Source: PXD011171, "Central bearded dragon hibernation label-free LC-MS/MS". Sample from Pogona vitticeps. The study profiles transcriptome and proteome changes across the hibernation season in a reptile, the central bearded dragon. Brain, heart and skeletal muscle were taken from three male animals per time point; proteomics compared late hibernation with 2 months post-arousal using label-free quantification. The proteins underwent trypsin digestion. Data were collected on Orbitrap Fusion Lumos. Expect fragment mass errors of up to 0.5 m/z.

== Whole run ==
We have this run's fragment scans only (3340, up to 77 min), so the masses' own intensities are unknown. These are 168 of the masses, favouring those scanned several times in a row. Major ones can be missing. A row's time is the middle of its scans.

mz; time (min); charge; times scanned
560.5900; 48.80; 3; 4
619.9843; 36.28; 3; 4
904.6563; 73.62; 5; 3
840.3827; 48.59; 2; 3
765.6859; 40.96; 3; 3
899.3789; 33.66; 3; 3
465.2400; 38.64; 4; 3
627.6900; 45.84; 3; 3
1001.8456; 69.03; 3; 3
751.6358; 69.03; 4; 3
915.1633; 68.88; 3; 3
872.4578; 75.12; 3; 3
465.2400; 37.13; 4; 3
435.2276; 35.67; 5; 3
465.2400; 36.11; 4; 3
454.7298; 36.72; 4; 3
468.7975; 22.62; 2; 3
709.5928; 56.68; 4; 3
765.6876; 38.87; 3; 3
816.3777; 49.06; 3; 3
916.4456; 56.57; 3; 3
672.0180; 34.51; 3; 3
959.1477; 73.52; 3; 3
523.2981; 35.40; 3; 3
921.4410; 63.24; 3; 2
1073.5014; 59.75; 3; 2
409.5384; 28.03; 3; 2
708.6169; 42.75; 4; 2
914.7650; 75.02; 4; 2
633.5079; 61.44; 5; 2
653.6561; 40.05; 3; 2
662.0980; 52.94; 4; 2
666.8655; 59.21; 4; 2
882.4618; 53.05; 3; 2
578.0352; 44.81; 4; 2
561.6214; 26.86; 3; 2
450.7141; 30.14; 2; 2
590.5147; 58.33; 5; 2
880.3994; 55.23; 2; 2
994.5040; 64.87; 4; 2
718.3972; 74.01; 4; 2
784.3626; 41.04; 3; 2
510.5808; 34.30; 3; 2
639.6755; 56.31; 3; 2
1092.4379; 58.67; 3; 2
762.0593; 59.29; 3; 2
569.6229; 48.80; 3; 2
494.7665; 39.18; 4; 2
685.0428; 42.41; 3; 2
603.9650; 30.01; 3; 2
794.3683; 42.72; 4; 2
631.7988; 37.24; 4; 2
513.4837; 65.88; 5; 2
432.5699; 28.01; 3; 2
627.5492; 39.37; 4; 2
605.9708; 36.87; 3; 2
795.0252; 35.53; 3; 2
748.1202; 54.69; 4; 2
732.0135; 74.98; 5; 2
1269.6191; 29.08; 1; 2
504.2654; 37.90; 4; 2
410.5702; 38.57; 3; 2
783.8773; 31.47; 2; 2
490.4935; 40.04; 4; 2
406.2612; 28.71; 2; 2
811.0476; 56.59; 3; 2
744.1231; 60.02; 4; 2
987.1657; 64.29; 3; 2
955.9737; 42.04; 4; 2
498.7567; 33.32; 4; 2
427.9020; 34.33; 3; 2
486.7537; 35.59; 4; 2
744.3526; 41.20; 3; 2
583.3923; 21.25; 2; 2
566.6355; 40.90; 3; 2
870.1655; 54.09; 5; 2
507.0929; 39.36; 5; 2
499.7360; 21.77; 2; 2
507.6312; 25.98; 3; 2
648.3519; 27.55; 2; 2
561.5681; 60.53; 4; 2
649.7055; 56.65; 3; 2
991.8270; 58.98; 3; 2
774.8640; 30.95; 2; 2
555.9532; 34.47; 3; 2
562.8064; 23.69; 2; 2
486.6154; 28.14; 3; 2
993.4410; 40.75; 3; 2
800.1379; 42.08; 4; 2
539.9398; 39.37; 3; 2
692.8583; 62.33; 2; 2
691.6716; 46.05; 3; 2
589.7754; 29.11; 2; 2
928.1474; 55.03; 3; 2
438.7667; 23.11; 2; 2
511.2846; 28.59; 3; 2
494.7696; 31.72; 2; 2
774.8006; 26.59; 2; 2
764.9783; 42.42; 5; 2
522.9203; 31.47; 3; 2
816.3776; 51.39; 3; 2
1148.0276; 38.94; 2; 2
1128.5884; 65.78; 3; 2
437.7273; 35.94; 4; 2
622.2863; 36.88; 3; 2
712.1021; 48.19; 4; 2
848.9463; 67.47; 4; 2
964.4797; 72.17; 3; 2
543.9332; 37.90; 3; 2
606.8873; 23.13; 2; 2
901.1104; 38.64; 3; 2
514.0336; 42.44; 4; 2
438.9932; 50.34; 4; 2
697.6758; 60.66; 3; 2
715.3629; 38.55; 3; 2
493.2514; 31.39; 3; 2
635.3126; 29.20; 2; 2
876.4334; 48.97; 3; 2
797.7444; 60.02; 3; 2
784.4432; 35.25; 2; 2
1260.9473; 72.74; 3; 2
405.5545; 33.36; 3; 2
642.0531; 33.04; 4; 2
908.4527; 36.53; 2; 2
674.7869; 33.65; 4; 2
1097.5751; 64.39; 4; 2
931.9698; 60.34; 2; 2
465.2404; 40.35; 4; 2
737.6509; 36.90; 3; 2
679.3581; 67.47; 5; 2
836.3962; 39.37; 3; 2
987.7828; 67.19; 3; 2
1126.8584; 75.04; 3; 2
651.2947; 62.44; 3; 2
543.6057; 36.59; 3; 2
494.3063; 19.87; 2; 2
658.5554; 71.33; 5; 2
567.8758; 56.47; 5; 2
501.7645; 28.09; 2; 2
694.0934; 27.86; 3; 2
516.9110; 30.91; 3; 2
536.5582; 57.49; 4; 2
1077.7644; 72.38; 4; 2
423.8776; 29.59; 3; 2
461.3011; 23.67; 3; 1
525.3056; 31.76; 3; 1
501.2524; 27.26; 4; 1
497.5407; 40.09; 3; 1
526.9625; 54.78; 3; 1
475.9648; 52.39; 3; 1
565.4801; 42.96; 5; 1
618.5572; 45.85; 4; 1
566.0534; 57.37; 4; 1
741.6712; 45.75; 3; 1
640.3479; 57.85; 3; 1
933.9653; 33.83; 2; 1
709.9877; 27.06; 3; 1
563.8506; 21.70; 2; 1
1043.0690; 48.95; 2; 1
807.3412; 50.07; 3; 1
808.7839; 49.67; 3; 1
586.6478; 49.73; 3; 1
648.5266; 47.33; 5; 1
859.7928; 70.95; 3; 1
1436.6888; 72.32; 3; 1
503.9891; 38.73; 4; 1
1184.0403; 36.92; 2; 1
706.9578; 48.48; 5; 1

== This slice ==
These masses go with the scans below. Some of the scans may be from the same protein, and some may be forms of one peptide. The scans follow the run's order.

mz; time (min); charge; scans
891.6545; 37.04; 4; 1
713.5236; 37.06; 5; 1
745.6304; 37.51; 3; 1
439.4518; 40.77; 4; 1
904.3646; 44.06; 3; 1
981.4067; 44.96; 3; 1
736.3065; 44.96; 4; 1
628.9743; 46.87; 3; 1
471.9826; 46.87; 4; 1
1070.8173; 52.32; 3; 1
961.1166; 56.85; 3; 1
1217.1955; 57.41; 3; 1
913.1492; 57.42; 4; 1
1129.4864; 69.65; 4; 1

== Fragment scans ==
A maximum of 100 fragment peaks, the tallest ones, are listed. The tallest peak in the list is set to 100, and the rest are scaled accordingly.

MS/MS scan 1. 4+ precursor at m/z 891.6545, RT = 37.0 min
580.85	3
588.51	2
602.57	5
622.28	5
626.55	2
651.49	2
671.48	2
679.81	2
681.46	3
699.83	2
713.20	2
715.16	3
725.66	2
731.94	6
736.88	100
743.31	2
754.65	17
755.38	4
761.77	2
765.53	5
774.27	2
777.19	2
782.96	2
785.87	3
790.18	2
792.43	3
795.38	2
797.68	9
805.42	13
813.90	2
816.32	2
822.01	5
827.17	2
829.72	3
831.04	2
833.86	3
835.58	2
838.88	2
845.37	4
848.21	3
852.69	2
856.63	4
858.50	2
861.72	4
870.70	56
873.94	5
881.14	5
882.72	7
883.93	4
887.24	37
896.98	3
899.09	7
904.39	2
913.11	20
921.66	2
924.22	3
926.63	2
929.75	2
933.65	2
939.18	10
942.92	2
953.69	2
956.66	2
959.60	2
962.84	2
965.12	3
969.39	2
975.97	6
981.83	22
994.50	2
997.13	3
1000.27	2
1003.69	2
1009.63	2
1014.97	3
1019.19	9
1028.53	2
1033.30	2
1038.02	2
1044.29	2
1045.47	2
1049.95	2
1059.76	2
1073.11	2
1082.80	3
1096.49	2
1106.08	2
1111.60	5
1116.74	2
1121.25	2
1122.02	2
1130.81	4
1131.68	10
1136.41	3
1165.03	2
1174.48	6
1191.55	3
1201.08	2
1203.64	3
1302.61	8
Peptide: AC[+57.0215]DC[+57.0215]DPRGIEKPQC[+57.0215]HPLTGHC[+57.0215]SC[+57.0215]RPGVSGVR 0.99
Peak labels: 671.48 y7+; 870.70 y16++; 939.18 y17++; 1019.19 y18++; 1131.68 y20++; 797.68 y21+++; 981.83 y26+++; 622.28 b5+; 1174.48 b10+; 1302.61 b11+; 913.11 b15++; 887.24 parent-H2O++++

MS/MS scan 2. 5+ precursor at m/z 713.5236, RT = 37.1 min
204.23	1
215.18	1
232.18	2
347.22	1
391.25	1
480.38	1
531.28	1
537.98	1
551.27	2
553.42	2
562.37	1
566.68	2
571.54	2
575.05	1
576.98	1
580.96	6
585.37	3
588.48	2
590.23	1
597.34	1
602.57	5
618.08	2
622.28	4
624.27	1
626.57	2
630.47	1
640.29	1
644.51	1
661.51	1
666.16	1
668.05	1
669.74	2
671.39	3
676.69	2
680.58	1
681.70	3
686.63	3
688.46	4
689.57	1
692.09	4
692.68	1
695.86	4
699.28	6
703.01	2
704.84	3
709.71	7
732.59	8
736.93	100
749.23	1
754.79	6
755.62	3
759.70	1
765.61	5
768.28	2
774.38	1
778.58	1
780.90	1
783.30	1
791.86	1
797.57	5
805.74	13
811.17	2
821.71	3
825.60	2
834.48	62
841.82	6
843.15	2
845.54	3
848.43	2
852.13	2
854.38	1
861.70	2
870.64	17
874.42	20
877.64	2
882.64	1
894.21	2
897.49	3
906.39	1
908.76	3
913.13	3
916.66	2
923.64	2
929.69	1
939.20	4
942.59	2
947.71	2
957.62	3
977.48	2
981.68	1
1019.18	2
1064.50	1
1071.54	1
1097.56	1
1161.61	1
Same neutral mass as scan 1, at another charge and at about the same time. Shared peaks include scan 1's b5+, y7+, y16++ and y17++.
Peptide: AC[+57.0215]DC[+57.0215]DPRGIEKPQC[+57.0215]HPLTGHC[+57.0215]SC[+57.0215]RPGVSGVR 0.99
Peak labels: 671.39 y7+; 870.64 y16++; 939.20 y17++; 232.18 b2+; 622.28 b5+; 834.48 y22-H2O+++

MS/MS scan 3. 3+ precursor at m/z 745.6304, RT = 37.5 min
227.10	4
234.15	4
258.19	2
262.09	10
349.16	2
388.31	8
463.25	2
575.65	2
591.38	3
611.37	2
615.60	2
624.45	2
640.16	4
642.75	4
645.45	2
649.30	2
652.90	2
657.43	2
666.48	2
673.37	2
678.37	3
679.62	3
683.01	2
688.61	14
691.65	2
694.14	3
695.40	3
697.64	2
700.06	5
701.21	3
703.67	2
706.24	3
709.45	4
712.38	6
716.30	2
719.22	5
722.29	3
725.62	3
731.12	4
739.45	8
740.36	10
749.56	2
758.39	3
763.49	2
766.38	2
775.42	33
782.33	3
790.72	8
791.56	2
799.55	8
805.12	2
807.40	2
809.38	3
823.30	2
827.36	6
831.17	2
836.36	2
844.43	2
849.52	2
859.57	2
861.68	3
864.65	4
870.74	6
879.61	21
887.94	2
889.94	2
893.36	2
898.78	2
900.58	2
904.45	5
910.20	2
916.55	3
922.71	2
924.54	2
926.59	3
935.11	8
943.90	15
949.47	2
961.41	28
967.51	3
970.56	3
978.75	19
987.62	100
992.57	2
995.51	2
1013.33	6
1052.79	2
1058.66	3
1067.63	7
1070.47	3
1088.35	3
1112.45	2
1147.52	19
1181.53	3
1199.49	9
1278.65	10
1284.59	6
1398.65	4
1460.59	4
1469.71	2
Peptide: TC[+57.0215]SEC[+57.0215]QANHWGEPSQQC[+57.0215]R 0.99
Peak labels: 463.25 y3+; 591.38 y4+; 678.37 y5+; 775.42 y6+; 904.45 y7+; 961.41 y8+; 1147.52 y9+; 1284.59 y10+; 642.75 y10++; 1398.65 y11+; 700.06 y11++; 1469.71 y12+; 799.55 y13++; 879.61 y14++; 943.90 y15++; 987.62 y16++; 1067.63 y17++; 262.09 b2+; 349.16 b3+; 1088.35 b9+; 1460.59 b12+; 758.39 y6-NH3+; 935.11 y15-H2O++; 234.15 a2+; 978.75 y16-H2O++ or y16-NH3++

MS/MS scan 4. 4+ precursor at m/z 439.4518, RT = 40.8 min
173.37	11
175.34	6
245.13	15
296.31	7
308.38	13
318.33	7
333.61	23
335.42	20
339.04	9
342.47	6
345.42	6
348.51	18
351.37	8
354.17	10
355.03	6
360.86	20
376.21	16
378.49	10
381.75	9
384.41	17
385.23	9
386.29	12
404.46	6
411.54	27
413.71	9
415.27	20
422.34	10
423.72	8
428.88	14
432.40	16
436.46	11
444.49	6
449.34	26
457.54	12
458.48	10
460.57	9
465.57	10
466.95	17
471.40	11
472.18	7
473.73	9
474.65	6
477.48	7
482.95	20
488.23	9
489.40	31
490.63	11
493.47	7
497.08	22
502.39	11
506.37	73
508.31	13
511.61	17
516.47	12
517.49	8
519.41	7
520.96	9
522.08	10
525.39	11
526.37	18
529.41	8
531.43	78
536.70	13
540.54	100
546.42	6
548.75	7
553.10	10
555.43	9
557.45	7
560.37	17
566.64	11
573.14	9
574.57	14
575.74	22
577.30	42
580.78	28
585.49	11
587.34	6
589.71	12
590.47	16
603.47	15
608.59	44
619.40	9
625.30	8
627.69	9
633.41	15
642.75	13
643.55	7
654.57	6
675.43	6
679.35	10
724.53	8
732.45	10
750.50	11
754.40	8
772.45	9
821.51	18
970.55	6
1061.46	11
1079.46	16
Peptide: FC[+57.0215]YHDRLSVAGNC[+57.0215]R 0.99
Peak labels: 175.34 y1+; 335.42 y2+; 449.34 y3+; 506.37 y4+; 577.30 y5+; 574.57 y10++; 724.53 y12++; 308.38 b2+; 471.40 b3+; 608.59 b4+; 497.08 b7++; 1079.46 b8+; 540.54 b8++; 318.33 y2-NH3+; 489.40 y4-NH3+; 560.37 y5-NH3+; 531.43 b8-H2O++

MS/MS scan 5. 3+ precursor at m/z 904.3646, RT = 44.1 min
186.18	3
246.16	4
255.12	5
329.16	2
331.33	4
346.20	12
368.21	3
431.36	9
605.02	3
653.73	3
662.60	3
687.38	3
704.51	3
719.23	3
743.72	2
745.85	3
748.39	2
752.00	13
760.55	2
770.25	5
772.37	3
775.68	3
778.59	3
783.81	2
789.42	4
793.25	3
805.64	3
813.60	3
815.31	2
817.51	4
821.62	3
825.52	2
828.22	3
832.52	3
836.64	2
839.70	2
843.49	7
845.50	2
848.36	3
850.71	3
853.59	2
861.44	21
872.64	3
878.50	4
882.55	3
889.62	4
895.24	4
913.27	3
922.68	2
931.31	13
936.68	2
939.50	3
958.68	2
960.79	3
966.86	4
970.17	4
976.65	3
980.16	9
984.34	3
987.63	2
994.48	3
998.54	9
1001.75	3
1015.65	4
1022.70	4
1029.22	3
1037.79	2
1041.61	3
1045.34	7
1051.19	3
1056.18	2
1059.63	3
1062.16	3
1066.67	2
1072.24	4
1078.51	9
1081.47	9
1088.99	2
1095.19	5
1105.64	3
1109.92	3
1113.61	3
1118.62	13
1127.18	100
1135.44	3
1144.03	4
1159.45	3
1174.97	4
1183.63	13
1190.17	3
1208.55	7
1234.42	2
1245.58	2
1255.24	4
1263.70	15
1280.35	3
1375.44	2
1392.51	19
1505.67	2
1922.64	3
Peptide: GQC[+57.0215]LPC[+57.0215]GC[+57.0215]NNNIDMTDPASC[+57.0215]DRR 0.99
Peak labels: 331.33 y2+; 861.44 y7+; 976.65 y8+; 1208.55 y10+; 970.17 y16++; 998.54 y17++; 1078.51 y18++; 1127.18 y19++; 752.00 y19+++; 1183.63 y20++; 1263.70 y21++; 186.18 b2+; 346.20 b3+; 843.49 y7-H2O+; 329.16 b3-NH3+; 431.36 y7++ or a4+

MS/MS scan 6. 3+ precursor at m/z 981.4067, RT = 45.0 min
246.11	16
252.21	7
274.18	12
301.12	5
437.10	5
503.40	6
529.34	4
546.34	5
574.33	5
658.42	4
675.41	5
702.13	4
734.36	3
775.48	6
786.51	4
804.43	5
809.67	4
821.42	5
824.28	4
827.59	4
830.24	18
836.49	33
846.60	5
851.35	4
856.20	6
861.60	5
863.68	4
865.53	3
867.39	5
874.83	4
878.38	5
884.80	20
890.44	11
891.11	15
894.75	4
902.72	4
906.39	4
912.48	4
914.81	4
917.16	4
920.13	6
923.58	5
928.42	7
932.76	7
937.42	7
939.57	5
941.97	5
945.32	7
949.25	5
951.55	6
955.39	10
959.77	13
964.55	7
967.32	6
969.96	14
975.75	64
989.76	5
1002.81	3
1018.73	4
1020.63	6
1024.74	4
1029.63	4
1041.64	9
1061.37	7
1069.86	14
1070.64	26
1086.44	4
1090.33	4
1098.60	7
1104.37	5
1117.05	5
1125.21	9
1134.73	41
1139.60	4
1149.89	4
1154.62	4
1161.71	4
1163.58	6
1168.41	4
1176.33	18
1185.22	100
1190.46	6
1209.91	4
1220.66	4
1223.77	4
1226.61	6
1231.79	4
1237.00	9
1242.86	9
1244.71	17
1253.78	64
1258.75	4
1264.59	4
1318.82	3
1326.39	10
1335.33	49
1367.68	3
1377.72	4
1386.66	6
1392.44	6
Peptide: C[+57.0215]LYHTEGDQC[+57.0215]QFC[+57.0215]QGGYYGDATRR 0.99
Peak labels: 503.40 y4+; 1041.64 y17++; 1069.86 y18++; 1185.22 y20++; 1253.78 y21++; 836.49 y21+++; 1335.33 y22++; 890.44 y22+++; 274.18 b2+; 437.10 b3+; 574.33 b4+; 804.43 b6+; 1104.37 b9+; 1264.59 b10+; 1392.44 b11+; 1244.71 y21-H2O++; 830.24 y21-H2O+++; 1086.44 b9-H2O+; 246.11 a2+; 1134.73 y19++ or b18++; 1176.33 y20-H2O++ or y20-NH3++; 1326.39 y22-H2O++ or y22-NH3++; 975.75 parent-H2O+++

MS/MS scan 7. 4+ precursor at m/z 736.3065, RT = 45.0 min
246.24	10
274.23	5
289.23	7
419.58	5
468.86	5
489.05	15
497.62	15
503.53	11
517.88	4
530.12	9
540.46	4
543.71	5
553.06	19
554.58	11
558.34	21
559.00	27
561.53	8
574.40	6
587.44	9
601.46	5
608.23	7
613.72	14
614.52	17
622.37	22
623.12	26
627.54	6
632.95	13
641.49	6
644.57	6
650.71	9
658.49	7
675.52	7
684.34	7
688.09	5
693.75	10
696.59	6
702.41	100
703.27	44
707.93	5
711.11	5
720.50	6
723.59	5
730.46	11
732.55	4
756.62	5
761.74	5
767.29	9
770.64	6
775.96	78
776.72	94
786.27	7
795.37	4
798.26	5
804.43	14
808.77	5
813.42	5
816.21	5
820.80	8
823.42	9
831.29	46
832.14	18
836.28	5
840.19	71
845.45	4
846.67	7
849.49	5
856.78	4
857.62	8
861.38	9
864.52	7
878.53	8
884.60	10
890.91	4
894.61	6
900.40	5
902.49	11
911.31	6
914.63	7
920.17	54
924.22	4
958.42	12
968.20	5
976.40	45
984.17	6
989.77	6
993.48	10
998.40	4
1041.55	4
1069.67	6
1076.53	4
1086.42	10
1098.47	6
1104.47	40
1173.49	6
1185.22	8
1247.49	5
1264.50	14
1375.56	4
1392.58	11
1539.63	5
The same neutral mass as scan 6, in a different charge state and at about the same time. Shared peaks include that scan's b2+, b4+, b6+, b9+, b10+, b11+ and y20++.
Peptide: C[+57.0215]LYHTEGDQC[+57.0215]QFC[+57.0215]QGGYYGDATRR 0.99
Peak labels: 675.52 y6+; 530.12 y9++; 558.34 y10++; 622.37 y11++; 702.41 y12++; 775.96 y13++; 840.19 y14++; 920.17 y15++; 613.72 y15+++; 984.17 y16++; 1185.22 y20++; 274.23 b2+; 574.40 b4+; 804.43 b6+; 861.38 b7+; 976.40 b8+; 489.05 b8++; 1104.47 b9+; 553.06 b9++; 1264.50 b10+; 632.95 b10++; 1392.58 b11+; 1539.63 b12+; 1098.47 y10-NH3+; 958.42 b8-H2O+; 1086.42 b9-H2O+; 246.24 a2+

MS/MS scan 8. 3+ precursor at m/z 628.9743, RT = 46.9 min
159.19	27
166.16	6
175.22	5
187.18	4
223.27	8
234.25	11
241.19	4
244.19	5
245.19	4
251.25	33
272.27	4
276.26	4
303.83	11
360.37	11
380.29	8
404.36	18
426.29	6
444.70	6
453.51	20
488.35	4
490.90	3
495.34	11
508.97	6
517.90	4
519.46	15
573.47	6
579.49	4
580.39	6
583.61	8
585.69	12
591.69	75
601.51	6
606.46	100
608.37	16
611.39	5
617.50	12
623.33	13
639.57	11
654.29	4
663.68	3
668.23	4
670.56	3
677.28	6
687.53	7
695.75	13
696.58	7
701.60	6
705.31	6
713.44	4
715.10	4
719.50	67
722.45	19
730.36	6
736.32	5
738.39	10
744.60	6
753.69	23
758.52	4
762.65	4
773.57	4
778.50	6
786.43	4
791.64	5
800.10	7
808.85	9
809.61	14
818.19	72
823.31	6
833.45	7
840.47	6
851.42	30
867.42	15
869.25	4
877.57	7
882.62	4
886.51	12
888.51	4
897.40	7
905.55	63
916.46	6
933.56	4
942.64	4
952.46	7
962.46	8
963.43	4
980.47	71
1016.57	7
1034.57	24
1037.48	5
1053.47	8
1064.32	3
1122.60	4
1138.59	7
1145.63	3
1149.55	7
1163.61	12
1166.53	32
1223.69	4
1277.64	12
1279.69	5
Peptide: LHEDINEEWISDKTR 0.99
Peak labels: 175.22 y1+; 276.26 y2+; 404.36 y3+; 519.46 y4+; 606.46 y5+; 303.83 y5++; 719.50 y6+; 360.37 y6++; 905.55 y7+; 453.51 y7++; 1034.57 y8+; 517.90 y8++; 1163.61 y9+; 1277.64 y10+; 639.57 y10++; 695.75 y11++; 753.69 y12++; 818.19 y13++; 886.51 y14++; 591.69 y14+++; 251.25 b2+; 380.29 b3+; 495.34 b4+; 608.37 b5+; 722.45 b6+; 851.42 b7+; 426.29 b7++; 980.47 b8+; 490.90 b8++; 1166.53 b9+; 1279.69 b10+; 1016.57 y8-H2O+; 1145.63 y9-H2O+; 833.45 b7-H2O+; 962.46 b8-H2O+; 223.27 a2+; 623.33 parent-H2O+++; 159.19 immonium W

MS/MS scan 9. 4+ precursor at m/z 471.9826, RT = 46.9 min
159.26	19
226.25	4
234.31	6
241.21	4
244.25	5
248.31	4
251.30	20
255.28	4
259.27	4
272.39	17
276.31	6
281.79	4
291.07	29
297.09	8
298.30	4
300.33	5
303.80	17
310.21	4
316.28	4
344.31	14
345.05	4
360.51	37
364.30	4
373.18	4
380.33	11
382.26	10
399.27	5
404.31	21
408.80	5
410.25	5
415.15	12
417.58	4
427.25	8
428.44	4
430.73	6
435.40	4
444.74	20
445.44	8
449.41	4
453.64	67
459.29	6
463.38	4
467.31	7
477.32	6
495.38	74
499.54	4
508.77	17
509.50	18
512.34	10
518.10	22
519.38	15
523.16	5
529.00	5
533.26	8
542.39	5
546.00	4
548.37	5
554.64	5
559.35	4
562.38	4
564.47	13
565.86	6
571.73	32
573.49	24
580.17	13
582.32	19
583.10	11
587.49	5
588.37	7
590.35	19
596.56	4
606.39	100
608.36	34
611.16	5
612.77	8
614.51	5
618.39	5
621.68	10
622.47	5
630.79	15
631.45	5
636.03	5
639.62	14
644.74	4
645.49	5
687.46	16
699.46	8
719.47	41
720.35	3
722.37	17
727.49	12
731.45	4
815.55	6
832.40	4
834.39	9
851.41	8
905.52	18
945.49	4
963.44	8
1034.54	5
Same neutral mass as scan 8, in a different charge state and at about the same time. The peaks in common include scan 8's y5++, y6+, y6++, y7+, y7++, y8+, y8++ and y10++.
Peptide: LHEDINEEWISDKTR 0.99
Peak labels: 276.31 y2+; 404.31 y3+; 519.38 y4+; 606.39 y5+; 303.80 y5++; 719.47 y6+; 360.51 y6++; 905.52 y7+; 453.64 y7++; 1034.54 y8+; 518.10 y8++; 582.32 y9++; 639.62 y10++; 251.30 b2+; 380.33 b3+; 495.38 b4+; 608.36 b5+; 722.37 b6+; 851.41 b7+; 588.37 y5-H2O+; 508.77 y8-H2O++; 573.49 y9-H2O++; 590.35 b5-H2O+; 834.39 b7-NH3+; 159.26 immonium W; 720.35 y6+ isotope

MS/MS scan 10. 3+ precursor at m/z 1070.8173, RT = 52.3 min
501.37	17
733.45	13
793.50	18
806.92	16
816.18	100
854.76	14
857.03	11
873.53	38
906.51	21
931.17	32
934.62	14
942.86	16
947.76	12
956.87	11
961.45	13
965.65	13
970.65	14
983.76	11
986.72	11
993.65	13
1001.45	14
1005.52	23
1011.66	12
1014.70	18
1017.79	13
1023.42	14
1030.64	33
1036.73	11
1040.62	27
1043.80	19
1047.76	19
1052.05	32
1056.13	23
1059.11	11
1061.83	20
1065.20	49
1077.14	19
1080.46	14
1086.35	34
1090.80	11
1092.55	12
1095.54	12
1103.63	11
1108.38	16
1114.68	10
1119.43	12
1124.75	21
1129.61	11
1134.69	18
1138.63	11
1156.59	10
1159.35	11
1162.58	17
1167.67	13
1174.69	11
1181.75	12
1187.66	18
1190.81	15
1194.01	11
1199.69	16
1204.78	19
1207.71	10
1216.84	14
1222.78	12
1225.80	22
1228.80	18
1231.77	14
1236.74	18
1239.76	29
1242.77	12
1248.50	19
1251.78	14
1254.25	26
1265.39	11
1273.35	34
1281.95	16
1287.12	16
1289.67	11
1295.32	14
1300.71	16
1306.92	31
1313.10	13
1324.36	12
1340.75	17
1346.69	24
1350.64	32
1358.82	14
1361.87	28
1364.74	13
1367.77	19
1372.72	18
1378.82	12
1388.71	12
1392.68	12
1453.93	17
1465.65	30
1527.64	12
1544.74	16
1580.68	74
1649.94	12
Peptide: AVC[+57.0215]SC[+57.0215]APGYRLDDDQRGC[+57.0215]VPTVPFPC[+57.0215]GR 0.90
Peak labels: 1030.64 y9+; 1129.61 y10+; 1289.67 y11+; 1346.69 y12+; 816.18 y14++; 873.53 y15++; 931.17 y16++; 1204.78 y20++; 1350.64 b12+; 1465.65 b13+; 1580.68 b14+; 961.45 b17++; 1239.76 b22++; 1361.87 b24++; 733.45 y6+ or b13++; 1065.20 parent-H2O+++

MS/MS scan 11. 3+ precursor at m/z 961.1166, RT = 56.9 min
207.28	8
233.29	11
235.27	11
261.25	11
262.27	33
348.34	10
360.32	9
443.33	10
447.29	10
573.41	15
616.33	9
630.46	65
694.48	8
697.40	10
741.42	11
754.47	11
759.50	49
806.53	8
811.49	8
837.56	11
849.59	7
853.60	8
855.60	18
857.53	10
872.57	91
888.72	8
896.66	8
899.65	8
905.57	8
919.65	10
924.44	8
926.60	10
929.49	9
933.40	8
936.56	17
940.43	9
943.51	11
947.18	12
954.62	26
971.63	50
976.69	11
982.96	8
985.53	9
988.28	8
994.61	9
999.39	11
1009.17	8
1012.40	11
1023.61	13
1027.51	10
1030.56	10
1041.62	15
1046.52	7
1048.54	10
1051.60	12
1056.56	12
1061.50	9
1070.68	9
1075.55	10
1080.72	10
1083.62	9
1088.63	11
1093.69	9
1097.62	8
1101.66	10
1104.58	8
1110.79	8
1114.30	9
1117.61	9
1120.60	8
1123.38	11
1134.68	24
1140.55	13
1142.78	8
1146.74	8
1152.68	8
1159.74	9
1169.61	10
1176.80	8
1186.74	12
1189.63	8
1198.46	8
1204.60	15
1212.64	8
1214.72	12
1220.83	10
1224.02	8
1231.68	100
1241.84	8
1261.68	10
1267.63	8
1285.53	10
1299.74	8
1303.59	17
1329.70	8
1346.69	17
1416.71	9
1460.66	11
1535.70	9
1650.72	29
Peptide: SFIYKDTVSYGC[+57.0215]NDPYVLEGPVDSR 0.99
Peak labels: 262.27 y2+; 573.41 y5+; 630.46 y6+; 759.50 y7+; 872.57 y8+; 971.63 y9+; 1134.68 y10+; 1231.68 y11+; 1346.69 y12+; 1460.66 y13+; 1267.63 y22++; 235.27 b2+; 348.34 b3+; 754.47 b6+; 855.60 b7+; 954.62 b8+; 1041.62 b9+; 1204.60 b10+; 1261.68 b11+; 1535.70 b13+; 1650.72 b14+; 741.42 y7-H2O+; 1214.72 y11-NH3+; 1329.70 y12-NH3+; 837.56 b7-H2O+; 936.56 b8-H2O+; 1023.61 b9-H2O+; 947.18 b16-H2O++; 207.28 a2+; 1117.61 y10-NH3+ or b19-H2O++

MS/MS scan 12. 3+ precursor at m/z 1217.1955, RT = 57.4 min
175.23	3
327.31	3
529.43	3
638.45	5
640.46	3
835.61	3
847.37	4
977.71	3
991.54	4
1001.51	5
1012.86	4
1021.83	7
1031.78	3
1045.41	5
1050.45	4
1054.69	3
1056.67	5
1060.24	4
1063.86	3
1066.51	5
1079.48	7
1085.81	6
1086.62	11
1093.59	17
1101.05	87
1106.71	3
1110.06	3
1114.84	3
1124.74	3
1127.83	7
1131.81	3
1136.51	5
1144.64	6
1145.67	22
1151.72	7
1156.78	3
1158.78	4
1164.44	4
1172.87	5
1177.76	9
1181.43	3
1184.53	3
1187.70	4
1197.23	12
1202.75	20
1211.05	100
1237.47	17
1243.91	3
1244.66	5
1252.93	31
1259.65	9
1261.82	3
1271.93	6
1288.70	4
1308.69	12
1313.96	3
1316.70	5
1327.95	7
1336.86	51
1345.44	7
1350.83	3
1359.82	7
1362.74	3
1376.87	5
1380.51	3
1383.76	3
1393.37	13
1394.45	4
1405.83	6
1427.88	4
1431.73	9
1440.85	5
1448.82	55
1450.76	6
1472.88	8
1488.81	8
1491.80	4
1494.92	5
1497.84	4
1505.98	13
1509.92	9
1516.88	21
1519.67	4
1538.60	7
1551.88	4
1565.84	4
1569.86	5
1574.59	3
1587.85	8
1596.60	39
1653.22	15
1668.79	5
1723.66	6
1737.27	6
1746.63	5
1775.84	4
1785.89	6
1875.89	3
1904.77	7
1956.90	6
Peptide: SGTVIC[+57.0215]SC[+57.0215]LPGYTGPRC[+57.0215]DEC[+57.0215]APGYYGNPWQAR 0.90
Peak labels: 175.23 y1+; 1308.69 y11+; 1668.79 y14+; 1050.45 y17++; 1177.76 y20++; 1259.65 y21++; 1336.86 y23++; 1393.37 y24++; 1516.88 y26++; 1596.60 y27++; 1653.22 y28++; 1587.85 y27-H2O++; 847.37 b8-H2O+

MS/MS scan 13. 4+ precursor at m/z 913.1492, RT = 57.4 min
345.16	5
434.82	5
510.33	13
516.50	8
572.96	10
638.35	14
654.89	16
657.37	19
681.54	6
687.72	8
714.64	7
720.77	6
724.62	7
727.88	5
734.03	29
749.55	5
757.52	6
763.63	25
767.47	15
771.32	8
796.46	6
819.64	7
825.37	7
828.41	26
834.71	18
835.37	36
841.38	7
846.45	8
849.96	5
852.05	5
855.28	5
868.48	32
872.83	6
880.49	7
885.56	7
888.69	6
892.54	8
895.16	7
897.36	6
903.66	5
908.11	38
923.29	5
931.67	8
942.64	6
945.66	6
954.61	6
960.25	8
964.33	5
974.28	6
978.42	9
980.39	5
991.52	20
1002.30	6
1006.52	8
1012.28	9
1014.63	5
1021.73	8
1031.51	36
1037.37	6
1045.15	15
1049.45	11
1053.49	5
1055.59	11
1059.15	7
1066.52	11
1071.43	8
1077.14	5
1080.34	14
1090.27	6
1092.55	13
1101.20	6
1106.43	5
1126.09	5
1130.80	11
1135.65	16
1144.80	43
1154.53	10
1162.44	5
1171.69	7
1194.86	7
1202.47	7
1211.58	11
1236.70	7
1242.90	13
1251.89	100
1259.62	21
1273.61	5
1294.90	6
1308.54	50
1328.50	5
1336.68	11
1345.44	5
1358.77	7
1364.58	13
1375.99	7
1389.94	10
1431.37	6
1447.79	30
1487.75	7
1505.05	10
The same neutral mass as scan 12, at another charge and at about the same time. Shared peaks include scan 12's y11+, y21++ and y23++.
Peptide: SGTVIC[+57.0215]SC[+57.0215]LPGYTGPRC[+57.0215]DEC[+57.0215]APGYYGNPWQAR 0.90
Peak labels: 657.37 y5+; 771.32 y6+; 828.41 y7+; 991.52 y8+; 1154.53 y9+; 1211.58 y10+; 1308.54 y11+; 654.89 y11++; 1259.62 y21++; 1336.68 y23++; 345.16 b4+; 978.42 b9+; 1171.69 b21++

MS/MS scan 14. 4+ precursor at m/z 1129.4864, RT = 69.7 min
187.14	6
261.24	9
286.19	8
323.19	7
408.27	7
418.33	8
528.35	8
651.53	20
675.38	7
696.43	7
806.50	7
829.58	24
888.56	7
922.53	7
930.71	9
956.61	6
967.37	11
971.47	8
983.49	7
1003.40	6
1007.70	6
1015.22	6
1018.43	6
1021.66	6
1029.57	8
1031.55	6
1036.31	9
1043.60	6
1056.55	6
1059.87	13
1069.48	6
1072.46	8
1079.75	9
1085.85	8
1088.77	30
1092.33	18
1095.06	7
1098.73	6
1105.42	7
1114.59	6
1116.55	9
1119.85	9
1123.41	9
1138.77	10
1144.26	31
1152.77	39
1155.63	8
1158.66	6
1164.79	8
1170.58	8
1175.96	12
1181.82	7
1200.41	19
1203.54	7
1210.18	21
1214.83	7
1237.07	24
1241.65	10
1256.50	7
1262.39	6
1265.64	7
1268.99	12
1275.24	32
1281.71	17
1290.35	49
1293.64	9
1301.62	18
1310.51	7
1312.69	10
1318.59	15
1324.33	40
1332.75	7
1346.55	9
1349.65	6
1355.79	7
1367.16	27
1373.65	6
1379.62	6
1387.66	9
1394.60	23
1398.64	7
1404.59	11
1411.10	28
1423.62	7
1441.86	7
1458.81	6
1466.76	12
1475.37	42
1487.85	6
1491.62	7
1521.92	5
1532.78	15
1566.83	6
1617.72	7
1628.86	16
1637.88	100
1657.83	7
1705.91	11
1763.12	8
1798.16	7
Peptide: EGVMEFLLANHPLDC[+57.0215]PIC[+57.0215]DQGGEC[+57.0215]DLQDQSMMFGSDRSR 0.99
Peak labels: 418.33 y3+; 1301.62 y11+; 651.53 y11++; 1657.83 y14+; 829.58 y14++; 1031.55 y17++; 1088.77 y19++; 1152.77 y20++; 1210.18 y21++; 1290.35 y22++; 1346.55 y23++; 930.71 y24+++; 1475.37 y25++; 1532.78 y26++; 1637.88 y28++; 1092.33 y28+++; 1763.12 y30++; 1175.96 y30+++; 1275.24 y33+++; 1324.33 y34+++; 1367.16 y35+++; 187.14 b2+; 286.19 b3+; 1241.65 b11+; 1566.83 b14+; 1170.58 b20++; 1069.48 y9-NH3+; 1155.63 y10-H2O+; 1398.64 y12-H2O+; 1628.86 y28-H2O++; 528.35 b5-H2O+; 675.38 b6-H2O+; 1059.87 y27+++ or y18++

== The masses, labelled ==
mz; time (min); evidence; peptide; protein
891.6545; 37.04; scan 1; AC[+57.0215]DC[+57.0215]DPRGIEKPQC[+57.0215]HPLTGHC[+57.0215]SC[+57.0215]RPGVSGVR; LAMB2
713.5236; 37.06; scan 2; AC[+57.0215]DC[+57.0215]DPRGIEKPQC[+57.0215]HPLTGHC[+57.0215]SC[+57.0215]RPGVSGVR; LAMB2
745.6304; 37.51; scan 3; TC[+57.0215]SEC[+57.0215]QANHWGEPSQQC[+57.0215]R; LAMB2
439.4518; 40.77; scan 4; FC[+57.0215]YHDRLSVAGNC[+57.0215]R; NDUFS1
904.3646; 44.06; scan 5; GQC[+57.0215]LPC[+57.0215]GC[+57.0215]NNNIDMTDPASC[+57.0215]DRR; LAMB2
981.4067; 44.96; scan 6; C[+57.0215]LYHTEGDQC[+57.0215]QFC[+57.0215]QGGYYGDATRR; LAMB2
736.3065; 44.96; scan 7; C[+57.0215]LYHTEGDQC[+57.0215]QFC[+57.0215]QGGYYGDATRR; LAMB2
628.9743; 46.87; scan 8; LHEDINEEWISDKTR; NDUFS1
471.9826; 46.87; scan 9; LHEDINEEWISDKTR; NDUFS1
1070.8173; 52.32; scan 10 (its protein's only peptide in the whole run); AVC[+57.0215]SC[+57.0215]APGYRLDDDQRGC[+57.0215]VPTVPFPC[+57.0215]GR; Coagulation factor IX (A0A6J0UI04) (rests on one peptide)
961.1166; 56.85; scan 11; SFIYKDTVSYGC[+57.0215]NDPYVLEGPVDSR; APOH
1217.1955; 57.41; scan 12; SGTVIC[+57.0215]SC[+57.0215]LPGYTGPRC[+57.0215]DEC[+57.0215]APGYYGNPWQAR; LAMB2
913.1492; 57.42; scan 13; SGTVIC[+57.0215]SC[+57.0215]LPGYTGPRC[+57.0215]DEC[+57.0215]APGYYGNPWQAR; LAMB2
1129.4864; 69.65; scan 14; EGVMEFLLANHPLDC[+57.0215]PIC[+57.0215]DQGGEC[+57.0215]DLQDQSMMFGSDRSR; NDUFS1

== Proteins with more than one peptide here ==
- Scans 1, 2, 3, 5, 6, 7, 12 and 13: 5 peptides of Laminin subunit beta-2 (LAMB2, A0A6J0TR89). These scans cover residues 929-983, 990-1013 and 1104-1152 of its 1776 residues.
- Scans 4, 8, 9 and 14: 3 peptides of NADH-ubiquinone oxidoreductase 75 kDa subunit, mitochondrial (NDUFS1, A0ABM5EMY0). These scans cover residues 64-77, 115-153 and 278-292 of its 728 residues.